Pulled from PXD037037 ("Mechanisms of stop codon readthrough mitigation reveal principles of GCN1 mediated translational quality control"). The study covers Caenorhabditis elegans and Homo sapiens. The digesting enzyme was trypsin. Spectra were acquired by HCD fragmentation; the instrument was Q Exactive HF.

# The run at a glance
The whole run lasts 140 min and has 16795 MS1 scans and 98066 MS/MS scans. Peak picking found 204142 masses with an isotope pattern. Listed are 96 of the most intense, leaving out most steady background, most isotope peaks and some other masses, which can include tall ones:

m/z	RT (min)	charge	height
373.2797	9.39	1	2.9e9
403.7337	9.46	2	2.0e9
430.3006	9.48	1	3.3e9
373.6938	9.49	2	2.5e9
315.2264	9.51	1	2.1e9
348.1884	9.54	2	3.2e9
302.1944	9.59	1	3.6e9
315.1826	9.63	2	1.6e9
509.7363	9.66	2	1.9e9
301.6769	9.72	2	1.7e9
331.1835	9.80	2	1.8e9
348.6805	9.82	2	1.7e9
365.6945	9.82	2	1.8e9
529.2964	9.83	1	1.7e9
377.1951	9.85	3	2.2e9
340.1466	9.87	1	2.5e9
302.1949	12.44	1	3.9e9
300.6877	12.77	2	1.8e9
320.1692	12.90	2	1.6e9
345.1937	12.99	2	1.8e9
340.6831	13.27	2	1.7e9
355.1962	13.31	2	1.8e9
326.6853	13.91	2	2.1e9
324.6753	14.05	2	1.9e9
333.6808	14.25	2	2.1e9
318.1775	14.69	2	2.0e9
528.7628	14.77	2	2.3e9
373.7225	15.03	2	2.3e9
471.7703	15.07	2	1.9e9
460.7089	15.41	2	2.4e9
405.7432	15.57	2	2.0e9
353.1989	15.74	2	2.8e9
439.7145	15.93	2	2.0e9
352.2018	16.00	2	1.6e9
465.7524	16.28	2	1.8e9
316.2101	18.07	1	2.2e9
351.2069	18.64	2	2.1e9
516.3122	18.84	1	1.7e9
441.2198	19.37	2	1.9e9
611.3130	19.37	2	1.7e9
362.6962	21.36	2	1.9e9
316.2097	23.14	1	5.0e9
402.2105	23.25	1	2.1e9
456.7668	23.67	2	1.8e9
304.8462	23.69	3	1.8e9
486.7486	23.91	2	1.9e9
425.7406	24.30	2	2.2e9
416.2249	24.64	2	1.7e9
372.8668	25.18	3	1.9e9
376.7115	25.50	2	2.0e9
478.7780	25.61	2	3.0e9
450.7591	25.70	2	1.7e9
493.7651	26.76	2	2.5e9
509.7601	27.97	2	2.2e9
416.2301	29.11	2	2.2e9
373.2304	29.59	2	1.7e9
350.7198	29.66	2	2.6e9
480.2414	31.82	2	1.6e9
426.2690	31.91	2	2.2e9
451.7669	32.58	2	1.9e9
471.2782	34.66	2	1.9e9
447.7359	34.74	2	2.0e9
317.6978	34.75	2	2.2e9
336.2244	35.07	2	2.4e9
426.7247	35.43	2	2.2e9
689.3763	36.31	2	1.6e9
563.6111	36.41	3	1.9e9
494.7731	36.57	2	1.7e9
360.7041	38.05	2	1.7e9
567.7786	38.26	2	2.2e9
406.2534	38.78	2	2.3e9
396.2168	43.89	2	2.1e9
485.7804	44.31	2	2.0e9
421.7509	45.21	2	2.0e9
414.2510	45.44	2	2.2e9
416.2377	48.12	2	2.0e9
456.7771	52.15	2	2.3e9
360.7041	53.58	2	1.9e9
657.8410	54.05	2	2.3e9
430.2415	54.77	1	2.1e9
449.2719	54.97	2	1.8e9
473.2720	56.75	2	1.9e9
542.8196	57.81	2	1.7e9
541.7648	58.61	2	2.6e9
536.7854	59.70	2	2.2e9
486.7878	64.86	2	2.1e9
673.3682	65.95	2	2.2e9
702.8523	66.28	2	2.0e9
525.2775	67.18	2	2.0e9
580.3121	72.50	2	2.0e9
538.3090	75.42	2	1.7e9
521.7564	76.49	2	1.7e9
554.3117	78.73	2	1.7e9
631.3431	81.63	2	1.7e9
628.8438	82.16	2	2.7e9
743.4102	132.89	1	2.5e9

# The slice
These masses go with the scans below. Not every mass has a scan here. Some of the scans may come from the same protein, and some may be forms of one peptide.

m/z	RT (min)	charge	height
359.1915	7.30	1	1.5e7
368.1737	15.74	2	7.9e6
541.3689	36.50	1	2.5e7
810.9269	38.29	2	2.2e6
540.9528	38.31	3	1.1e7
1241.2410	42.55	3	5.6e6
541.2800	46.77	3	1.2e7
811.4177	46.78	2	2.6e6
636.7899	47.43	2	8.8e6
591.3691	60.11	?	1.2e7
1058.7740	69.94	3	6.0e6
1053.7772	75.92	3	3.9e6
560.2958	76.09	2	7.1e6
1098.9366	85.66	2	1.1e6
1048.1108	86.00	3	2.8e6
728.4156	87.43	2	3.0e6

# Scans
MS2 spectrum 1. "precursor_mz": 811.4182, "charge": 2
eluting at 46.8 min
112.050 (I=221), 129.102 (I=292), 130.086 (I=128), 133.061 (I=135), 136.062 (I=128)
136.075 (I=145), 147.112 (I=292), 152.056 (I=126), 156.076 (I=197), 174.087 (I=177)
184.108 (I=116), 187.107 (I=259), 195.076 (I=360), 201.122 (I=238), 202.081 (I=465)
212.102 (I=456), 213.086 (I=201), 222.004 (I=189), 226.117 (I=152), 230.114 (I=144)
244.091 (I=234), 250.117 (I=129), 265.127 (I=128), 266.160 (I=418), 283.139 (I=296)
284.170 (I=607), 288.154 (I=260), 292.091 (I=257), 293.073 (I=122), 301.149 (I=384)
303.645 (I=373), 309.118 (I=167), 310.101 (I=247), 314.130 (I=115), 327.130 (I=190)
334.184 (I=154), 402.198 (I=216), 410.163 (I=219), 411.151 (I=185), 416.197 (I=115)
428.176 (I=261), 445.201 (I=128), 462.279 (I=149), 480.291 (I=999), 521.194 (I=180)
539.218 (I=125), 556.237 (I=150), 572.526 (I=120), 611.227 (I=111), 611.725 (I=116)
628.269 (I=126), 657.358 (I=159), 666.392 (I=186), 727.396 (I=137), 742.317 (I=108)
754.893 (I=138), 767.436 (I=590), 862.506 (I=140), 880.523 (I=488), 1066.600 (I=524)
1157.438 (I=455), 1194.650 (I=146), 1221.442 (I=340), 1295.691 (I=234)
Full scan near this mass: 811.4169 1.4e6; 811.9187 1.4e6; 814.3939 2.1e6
Top candidate: NPDTQWITK[Carboxymethyl]PVHK
Conf.: 0.75
Other candidates: none in contention
Fragment ions:
480.291,y4
284.170,y2
767.436,y6
1066.600,y8
880.523,y7
212.102,b2
266.160,y2-H2O
195.076,b2-NH3
129.102,y1-H2O
147.112,y1
428.176,b4
288.154,internal TK[Carboxymethyl]
310.101,b3-NH3
1295.691,y10
410.163,b4-H2O
213.086,internal PD
327.130,b3
666.392,y5
411.151,b4-NH3
309.118,b3-H2O
334.184,internal PVH
556.237,b5
462.279,y4-H2O
1194.650,y9
230.114,internal TQ
862.506,y7-H2O
130.086,y1-NH3
628.269,internal PDTQW
184.108,a2
742.317,b6

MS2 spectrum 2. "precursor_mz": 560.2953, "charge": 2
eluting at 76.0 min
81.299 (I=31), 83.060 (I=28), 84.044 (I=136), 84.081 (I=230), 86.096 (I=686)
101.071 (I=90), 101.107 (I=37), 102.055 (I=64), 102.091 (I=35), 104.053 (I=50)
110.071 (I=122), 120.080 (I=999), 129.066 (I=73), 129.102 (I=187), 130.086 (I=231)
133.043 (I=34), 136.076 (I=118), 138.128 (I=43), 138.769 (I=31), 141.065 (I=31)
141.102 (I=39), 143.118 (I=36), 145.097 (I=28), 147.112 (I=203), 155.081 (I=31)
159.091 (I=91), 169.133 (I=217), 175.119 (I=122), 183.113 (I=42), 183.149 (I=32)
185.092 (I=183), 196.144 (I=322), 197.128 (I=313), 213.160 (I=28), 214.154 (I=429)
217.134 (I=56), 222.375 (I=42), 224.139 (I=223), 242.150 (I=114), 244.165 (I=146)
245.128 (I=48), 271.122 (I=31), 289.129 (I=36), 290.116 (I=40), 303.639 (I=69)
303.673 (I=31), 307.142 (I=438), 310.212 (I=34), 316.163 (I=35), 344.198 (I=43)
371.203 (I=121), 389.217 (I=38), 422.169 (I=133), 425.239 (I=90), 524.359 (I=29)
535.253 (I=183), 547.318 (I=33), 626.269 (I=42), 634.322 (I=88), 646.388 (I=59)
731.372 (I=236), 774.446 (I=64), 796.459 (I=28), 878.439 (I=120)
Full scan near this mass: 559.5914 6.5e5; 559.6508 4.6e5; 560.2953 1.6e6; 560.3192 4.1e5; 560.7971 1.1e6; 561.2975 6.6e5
Top candidate: QIFPVLDC[Carbamidomethyl]K
Conf.: 0.99
Other candidates: none in contention
Fragment ions:
120.080,Imm-F
86.096,Imm-L/I
307.142,y2
214.154,a2
197.128,internal PV
731.372,y6
130.086,y1-NH3
84.081,Imm-K-NH3
224.139,b2-H2O
169.133,internal PV-CO
147.112,y1
129.102,y1-H2O
535.253,y4
84.044,Imm-Q-NH3
422.169,y3
371.203,b3-H2O
878.439,y7
242.150,b2
101.071,a1
425.239,internal PVLD
634.322,y5
217.134,internal FP-CO
245.128,internal FP
344.198,internal FPV
290.116,y2-NH3
389.217,b3
101.107,Imm-K
289.129,y2-H2O
133.043,Imm-C(cam)
310.212,internal PVL
213.160,internal VL

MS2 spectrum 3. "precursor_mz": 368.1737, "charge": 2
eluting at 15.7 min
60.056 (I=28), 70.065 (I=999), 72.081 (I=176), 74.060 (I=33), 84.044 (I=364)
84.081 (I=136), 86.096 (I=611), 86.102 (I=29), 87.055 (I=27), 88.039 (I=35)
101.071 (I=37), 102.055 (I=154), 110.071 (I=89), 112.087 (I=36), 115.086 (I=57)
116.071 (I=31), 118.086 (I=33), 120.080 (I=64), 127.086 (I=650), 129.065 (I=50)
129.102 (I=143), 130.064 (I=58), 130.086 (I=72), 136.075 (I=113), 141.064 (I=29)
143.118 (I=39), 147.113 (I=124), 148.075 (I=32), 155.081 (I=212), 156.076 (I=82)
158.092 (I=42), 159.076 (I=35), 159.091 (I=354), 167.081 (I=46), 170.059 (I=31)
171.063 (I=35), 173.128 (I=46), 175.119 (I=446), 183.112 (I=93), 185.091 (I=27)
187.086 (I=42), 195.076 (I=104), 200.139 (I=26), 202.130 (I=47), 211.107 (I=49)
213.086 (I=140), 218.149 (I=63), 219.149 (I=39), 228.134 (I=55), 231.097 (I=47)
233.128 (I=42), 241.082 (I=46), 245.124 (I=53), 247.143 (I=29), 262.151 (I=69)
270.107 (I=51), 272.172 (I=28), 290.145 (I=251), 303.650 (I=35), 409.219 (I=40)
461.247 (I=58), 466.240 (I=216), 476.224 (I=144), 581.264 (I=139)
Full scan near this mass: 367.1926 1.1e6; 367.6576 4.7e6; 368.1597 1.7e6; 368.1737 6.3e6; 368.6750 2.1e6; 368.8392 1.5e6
Top candidate: GPDGFSR
Conf.: 0.95
Other candidates: none in contention
Fragment ions:
70.065,Imm-P
127.086,a2
175.119,y1
466.240,y4
155.081,b2
581.264,y5
262.151,y2
120.080,Imm-F
245.124,y2-NH3
270.107,b3
158.092,y1-NH3
409.219,y3
112.087,Imm-R-NH3
88.039,Imm-D

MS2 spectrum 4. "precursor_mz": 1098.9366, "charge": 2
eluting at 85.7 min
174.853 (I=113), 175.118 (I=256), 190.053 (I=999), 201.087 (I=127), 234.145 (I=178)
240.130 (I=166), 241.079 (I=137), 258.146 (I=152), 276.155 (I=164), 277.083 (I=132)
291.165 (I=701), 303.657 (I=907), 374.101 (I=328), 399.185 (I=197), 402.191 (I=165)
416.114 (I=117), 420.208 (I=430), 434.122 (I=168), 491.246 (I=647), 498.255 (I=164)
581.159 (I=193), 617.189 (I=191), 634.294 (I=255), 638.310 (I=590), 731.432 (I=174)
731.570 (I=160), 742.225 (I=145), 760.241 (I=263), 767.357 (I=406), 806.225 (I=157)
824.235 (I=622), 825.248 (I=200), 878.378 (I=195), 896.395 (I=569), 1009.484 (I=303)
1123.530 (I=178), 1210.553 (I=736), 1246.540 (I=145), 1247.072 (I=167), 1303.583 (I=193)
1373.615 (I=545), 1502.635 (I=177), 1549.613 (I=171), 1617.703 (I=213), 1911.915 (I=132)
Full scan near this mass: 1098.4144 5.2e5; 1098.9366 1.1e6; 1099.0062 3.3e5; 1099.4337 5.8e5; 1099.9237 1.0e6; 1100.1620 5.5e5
Top candidate: [Acetyl]-M[Oxidation]EDM[Oxidation]NEYSNIEEFAEGSK
Conf.: 0.90
Other candidates: none in contention
Fragment ions:
190.053,b1
1210.553,y11
291.165,y3
491.246,y5
824.235,b6
638.310,y6
896.395,y8
1373.615,y12
420.208,y4
767.357,y7
1009.484,y9
760.241,b6-CH4SO
878.378,y8-H2O
581.159,b4
1123.530,y10
234.145,y2
434.122,b3
402.191,y4-H2O
806.225,b6-H2O
201.087,internal AE
416.114,b3-H2O

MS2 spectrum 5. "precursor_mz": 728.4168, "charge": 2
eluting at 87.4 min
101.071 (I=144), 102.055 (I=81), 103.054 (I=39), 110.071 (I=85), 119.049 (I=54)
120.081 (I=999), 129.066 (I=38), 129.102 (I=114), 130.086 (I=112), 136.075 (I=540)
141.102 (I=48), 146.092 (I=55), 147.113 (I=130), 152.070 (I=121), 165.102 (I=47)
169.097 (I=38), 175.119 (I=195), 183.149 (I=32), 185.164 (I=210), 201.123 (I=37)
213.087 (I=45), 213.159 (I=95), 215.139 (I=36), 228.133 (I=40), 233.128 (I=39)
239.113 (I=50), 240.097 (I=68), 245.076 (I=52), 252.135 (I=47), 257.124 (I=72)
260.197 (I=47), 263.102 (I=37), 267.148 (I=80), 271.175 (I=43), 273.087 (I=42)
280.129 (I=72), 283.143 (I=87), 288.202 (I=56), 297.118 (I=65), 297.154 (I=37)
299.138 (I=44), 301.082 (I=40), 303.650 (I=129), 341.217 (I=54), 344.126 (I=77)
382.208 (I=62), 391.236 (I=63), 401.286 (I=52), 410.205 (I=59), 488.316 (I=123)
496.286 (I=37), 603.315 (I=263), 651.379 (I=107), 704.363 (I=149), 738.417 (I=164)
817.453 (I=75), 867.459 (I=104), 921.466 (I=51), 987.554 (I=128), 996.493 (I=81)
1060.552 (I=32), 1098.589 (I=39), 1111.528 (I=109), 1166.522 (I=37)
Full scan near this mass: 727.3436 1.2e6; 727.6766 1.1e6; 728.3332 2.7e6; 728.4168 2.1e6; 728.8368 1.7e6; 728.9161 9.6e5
Top candidate: LVQQGLLTPDMLK
Conf.: 0.99
Other candidates: none in contention
Fragment ions:
603.315,y5
185.164,a2
704.363,y6
101.071,Imm-Q
147.113,y1
987.554,y9
129.102,y1-H2O
130.086,y1-NH3
213.159,b2
344.126,internal PDM
817.453,y7
391.236,y3
341.217,b3
260.197,y2
1098.589,y10-NH3

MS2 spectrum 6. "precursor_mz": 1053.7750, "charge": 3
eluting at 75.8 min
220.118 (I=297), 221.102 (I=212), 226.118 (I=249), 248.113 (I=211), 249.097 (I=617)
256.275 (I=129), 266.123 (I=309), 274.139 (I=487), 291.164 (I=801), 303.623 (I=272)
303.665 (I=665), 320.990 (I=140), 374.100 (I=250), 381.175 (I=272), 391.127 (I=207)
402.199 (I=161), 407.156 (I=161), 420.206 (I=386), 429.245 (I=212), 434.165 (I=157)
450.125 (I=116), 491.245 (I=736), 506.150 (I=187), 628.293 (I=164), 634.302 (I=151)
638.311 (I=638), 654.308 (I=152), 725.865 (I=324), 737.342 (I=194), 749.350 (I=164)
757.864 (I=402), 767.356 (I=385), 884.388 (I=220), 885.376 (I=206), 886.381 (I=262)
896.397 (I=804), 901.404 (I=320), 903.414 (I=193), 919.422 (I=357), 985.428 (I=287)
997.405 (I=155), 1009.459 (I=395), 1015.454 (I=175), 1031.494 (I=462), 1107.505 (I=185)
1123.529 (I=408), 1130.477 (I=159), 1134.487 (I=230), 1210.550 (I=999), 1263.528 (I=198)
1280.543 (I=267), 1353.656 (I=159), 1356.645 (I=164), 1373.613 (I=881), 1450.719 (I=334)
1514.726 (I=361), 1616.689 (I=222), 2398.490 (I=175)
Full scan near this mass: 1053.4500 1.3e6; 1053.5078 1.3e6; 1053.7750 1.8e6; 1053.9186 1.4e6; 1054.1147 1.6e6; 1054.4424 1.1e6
Top candidate: QHPPADSSVTMEDM[Oxidation]NEYSNIEEFAEGSK as its M+1 isotope
Conf.: 0.85
Other candidates: none in contention
Fragment ions:
1210.550,y11
1373.613,y12
896.397,y8
291.164,y3
491.245,y5
638.311,y6
249.097,b2-NH3
274.139,y3-NH3
1123.529,y10
420.206,y4
767.356,y7
919.422,b9
901.404,b9-H2O
266.123,b2
381.175,internal PPAD
1280.543,b12
1134.487,b11-NH3
1616.689,y14
248.113,b2-H2O
391.127,internal M[Oxidation]NE
1263.528,b12-NH3
506.150,internal EDM[Oxidation]N
749.350,y7-H2O
402.199,y4-H2O
407.156,internal NEY

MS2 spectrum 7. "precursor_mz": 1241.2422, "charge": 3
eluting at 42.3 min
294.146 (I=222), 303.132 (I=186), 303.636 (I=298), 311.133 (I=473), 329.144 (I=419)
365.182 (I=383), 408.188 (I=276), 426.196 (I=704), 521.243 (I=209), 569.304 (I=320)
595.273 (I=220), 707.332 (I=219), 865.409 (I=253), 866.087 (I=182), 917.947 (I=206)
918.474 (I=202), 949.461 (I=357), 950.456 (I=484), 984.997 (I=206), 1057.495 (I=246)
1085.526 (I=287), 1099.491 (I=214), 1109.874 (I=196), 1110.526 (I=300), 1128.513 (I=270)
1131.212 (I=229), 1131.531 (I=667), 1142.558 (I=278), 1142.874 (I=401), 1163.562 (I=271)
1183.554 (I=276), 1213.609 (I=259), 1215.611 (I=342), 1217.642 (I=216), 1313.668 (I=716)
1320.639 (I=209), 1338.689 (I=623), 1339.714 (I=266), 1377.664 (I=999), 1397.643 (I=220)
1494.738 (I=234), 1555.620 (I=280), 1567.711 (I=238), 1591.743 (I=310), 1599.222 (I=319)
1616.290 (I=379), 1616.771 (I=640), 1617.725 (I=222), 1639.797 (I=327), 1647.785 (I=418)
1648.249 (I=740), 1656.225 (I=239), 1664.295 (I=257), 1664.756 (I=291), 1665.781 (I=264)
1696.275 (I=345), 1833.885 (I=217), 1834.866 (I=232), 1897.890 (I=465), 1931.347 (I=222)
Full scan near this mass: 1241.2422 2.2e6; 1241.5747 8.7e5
Top candidate: not identified

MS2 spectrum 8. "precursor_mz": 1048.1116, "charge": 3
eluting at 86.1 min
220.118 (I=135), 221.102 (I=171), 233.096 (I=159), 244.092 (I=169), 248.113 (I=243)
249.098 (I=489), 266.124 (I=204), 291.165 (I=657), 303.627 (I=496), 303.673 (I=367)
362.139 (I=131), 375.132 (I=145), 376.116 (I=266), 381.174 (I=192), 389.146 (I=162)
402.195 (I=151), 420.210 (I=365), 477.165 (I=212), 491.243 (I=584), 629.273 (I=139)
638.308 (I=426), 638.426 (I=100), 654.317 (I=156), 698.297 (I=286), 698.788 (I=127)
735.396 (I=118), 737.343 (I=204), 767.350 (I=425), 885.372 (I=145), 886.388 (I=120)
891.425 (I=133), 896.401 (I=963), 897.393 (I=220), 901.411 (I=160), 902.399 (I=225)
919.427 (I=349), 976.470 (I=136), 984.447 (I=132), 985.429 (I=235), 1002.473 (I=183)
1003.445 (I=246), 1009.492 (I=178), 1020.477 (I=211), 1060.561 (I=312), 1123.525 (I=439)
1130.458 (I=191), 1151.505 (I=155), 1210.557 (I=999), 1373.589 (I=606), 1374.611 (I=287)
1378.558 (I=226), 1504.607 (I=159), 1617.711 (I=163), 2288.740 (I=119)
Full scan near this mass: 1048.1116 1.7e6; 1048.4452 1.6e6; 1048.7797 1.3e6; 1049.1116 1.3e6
Relative to scan 4, this peptide measures about 945.45 Da heavier. The peaks in common include that scan's y4, y5, y6, y7, y8, y9, y10 and y11.
Top candidate: QHPPADSSVTMEDMNEYSNIEEFAEGSK
Conf.: 0.99
Other candidates: none in contention
Fragment ions:
1210.557,y11
896.401,y8
291.165,y3
491.243,y5
249.098,b2-NH3
1123.525,y10
638.308,y6
767.350,y7
420.210,y4
919.427,b9
698.297,b13^2+
376.116,internal MED
1003.445,b10-NH3
248.113,b2-H2O
1378.558,b13-NH3
902.399,b9-NH3
477.165,internal TMED
1020.477,b10
266.124,b2
381.174,internal PPAD
1002.473,b10-H2O
1009.492,y9
244.092,internal NE
901.411,b9-H2O
233.096,internal TM
1151.505,b11
402.195,y4-H2O
375.132,internal MNE
885.372,b16^2+
629.273,b6-NH3
891.425,a9
362.139,internal TME

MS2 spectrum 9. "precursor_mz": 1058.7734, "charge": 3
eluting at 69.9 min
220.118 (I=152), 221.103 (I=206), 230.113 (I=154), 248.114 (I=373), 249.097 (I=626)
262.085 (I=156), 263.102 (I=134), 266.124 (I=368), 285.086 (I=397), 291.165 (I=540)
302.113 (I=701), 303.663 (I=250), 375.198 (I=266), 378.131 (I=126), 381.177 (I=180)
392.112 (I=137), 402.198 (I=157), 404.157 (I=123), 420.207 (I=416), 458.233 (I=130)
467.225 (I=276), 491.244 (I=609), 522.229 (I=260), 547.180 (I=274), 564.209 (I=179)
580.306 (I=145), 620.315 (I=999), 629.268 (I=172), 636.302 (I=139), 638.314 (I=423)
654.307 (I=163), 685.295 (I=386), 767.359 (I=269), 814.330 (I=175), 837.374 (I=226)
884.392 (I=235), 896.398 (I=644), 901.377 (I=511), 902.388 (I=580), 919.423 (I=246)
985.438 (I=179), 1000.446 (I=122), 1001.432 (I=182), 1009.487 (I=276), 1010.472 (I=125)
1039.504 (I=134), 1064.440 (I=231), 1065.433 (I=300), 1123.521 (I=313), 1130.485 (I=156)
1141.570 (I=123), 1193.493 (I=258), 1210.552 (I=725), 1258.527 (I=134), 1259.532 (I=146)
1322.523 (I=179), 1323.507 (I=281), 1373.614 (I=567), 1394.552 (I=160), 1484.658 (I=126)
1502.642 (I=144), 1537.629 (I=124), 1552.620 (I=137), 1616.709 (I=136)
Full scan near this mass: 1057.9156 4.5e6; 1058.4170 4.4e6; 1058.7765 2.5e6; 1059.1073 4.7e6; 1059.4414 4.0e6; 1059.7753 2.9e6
Against scan 8, the neutral mass is about 31.99 Da heavier. The peaks in common include that scan's y4, y5, y6, y7, y8, y9, y10 and y11.
Top candidate: QHPPADSSVTM[Oxidation]EDM[Oxidation]NEYSNIEEFAEGSK
Conf.: 0.99
Other candidates: none in contention
Fragment ions:
1210.552,y11
896.398,y8
249.097,b2-NH3
491.244,y5
902.388,b9-NH3
1373.614,y12
291.165,y3
638.314,y6
420.207,y4
248.114,b2-H2O
266.124,b2
1123.521,y10
1009.487,y9
767.359,y7
919.423,b9
381.177,internal PPAD
1322.523,y23^2+
629.268,b6-NH3
1394.552,b13-NH3
402.198,y4-H2O
262.085,internal M[Oxidation]N
1502.642,y13
392.112,internal M[Oxidation]ED
1616.709,y14
1484.658,y13-H2O
378.131,internal TM[Oxidation]E

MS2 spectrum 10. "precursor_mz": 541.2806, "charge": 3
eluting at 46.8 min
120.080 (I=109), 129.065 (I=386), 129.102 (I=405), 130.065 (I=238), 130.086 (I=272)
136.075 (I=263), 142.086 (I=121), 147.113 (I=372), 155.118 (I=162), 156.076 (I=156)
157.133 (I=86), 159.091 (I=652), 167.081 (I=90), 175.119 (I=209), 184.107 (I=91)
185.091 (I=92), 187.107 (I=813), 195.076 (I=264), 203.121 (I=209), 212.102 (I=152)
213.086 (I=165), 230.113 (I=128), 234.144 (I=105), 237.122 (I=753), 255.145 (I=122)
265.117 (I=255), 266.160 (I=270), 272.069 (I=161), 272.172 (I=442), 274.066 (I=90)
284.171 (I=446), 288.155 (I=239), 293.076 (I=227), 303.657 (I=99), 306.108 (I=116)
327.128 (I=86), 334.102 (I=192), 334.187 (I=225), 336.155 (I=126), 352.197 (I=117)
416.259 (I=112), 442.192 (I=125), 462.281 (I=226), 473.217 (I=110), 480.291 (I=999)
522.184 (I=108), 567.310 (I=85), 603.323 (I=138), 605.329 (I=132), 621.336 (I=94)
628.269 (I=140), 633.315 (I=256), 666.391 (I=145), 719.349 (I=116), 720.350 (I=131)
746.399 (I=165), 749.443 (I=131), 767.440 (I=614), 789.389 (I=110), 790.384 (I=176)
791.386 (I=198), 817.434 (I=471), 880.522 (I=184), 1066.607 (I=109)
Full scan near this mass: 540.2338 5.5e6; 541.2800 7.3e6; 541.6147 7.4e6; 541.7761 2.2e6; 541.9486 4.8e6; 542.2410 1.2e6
Top candidate: NPDTQWITK[Carboxymethyl]PVHK
Conf.: 0.75
Other candidates: none in contention
Fragment ions:
480.291,y4
159.091,Imm-W
767.440,y6
284.171,y2
129.102,y1-H2O
147.113,y1
130.086,y1-NH3
266.160,y2-H2O
195.076,b2-NH3
462.281,y4-H2O
334.187,internal PVH
880.522,y7
212.102,b2
666.391,y5
628.269,internal PDTQW
442.192,internal PDTQ
1066.607,y8
184.107,a2
327.128,b3

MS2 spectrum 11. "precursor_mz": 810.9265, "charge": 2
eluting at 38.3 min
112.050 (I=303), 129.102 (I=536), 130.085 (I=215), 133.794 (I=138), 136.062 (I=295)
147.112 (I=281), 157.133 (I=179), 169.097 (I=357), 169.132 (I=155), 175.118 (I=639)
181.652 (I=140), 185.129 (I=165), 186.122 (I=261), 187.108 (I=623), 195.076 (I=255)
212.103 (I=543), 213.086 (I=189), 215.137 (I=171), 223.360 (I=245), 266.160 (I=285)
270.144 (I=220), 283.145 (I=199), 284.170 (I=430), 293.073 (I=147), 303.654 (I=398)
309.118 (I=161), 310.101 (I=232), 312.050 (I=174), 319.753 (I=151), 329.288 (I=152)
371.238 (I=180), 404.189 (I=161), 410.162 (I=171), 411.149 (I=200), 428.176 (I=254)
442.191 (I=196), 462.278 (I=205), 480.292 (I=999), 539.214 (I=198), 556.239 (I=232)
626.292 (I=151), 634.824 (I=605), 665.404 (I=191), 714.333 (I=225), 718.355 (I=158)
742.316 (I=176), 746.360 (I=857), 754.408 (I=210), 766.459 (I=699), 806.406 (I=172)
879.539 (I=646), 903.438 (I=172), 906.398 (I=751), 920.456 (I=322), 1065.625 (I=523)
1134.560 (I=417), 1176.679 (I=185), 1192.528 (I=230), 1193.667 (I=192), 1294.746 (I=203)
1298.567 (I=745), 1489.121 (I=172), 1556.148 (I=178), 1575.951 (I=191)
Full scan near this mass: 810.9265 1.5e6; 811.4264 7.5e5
Top candidate: NPDTQWITK[Carbamidomethyl]PVHK
Conf.: 0.90
Other candidates: none in contention
Fragment ions:
480.292,y4
766.459,y6
879.539,y7
212.103,b2
129.102,y1-H2O
1065.625,y8
284.170,y2
266.160,y2-H2O
147.112,y1
195.076,b2-NH3
428.176,b4
556.239,b5
310.101,b3-NH3
130.085,y1-NH3
462.278,y4-H2O
1294.746,y10
411.149,b4-NH3
539.214,b5-NH3
442.191,internal PDTQ
1193.667,y9
665.404,y5
742.316,b6
410.162,b4-H2O
309.118,b3-H2O

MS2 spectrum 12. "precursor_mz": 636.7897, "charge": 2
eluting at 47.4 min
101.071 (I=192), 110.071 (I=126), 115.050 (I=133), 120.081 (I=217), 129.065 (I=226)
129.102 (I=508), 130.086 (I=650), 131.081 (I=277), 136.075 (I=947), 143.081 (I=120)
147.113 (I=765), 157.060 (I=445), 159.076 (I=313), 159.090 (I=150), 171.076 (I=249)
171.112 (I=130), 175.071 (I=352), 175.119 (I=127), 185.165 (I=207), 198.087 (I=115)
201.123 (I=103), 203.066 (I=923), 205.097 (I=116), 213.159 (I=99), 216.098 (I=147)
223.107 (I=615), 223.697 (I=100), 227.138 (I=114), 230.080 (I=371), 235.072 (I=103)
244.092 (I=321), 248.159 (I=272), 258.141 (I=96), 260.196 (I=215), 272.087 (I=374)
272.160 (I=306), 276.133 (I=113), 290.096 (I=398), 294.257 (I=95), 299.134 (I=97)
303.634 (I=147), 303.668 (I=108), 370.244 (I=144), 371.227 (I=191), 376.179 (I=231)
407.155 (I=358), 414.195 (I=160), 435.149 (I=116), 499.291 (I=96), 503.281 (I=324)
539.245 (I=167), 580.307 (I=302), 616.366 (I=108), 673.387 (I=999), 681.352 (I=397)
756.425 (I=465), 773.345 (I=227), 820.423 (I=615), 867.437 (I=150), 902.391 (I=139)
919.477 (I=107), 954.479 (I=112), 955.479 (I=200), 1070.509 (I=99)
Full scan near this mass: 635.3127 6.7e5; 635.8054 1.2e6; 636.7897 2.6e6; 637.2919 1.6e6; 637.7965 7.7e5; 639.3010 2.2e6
Top candidate: SDSYM[Oxidation]GLDQIK
Conf.: 0.99
Other candidates: none in contention
Fragment ions:
673.387,y6
136.075,Imm-Y
203.066,b2
147.113,y1
130.086,y1-NH3
820.423,y7
129.102,y1-H2O
756.425,y7-CH4SO
290.096,b3
272.087,b3-H2O
175.071,a2
503.281,y4
244.092,internal DQ
260.196,y2
101.071,Imm-Q
371.227,y3-NH3
414.195,internal GLDQ
216.098,internal DQ-CO
370.244,y3-H2O
171.112,internal GL
435.149,b4-H2O
616.366,y5
1070.509,y9

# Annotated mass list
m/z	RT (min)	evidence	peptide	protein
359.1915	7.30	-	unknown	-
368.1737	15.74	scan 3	GPDGFSR	GEMIN7
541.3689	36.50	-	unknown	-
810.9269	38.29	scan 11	NPDTQWITK[Carbamidomethyl]PVHK	RPL15 (or a close relative)
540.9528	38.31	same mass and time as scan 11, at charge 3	NPDTQWITK[Carbamidomethyl]PVHK	RPL15 (or a close relative)
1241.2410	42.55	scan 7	unknown	-
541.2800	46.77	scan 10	NPDTQWITK[Carboxymethyl]PVHK (uncertain)	RPL15 (or a close relative), if the peptide is right
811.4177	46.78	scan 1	NPDTQWITK[Carboxymethyl]PVHK (uncertain)	RPL15 (or a close relative), if the peptide is right
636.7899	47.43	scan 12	SDSYM[Oxidation]GLDQIK	SEC63
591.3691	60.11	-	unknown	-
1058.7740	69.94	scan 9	QHPPADSSVTM[Oxidation]EDM[Oxidation]NEYSNIEEFAEGSK	HNRNPDL
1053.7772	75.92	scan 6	QHPPADSSVTMEDM[Oxidation]NEYSNIEEFAEGSK as its M+1 isotope	HNRNPDL
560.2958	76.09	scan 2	QIFPVLDC[Carbamidomethyl]K	SUPV3L1
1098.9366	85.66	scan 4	[Acetyl]-M[Oxidation]EDM[Oxidation]NEYSNIEEFAEGSK	HNRNPDL
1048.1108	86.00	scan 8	QHPPADSSVTMEDMNEYSNIEEFAEGSK	HNRNPDL
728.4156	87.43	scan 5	LVQQGLLTPDMLK	SUPV3L1

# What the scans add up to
- Scans 2 and 5: 2 peptides of ATP-dependent RNA helicase SUPV3L1, mitochondrial (SUPV3L1, Q8IYB8, Homo sapiens). These scans cover residues 168-176 and 737-749 of its 786 residues.
- Scans 4, 6, 8 and 9: 2 peptides of Heterogeneous nuclear ribonucleoprotein D-like (HNRNPDL, O14979, Homo sapiens). These scans cover residues 110-137 of its 420 residues.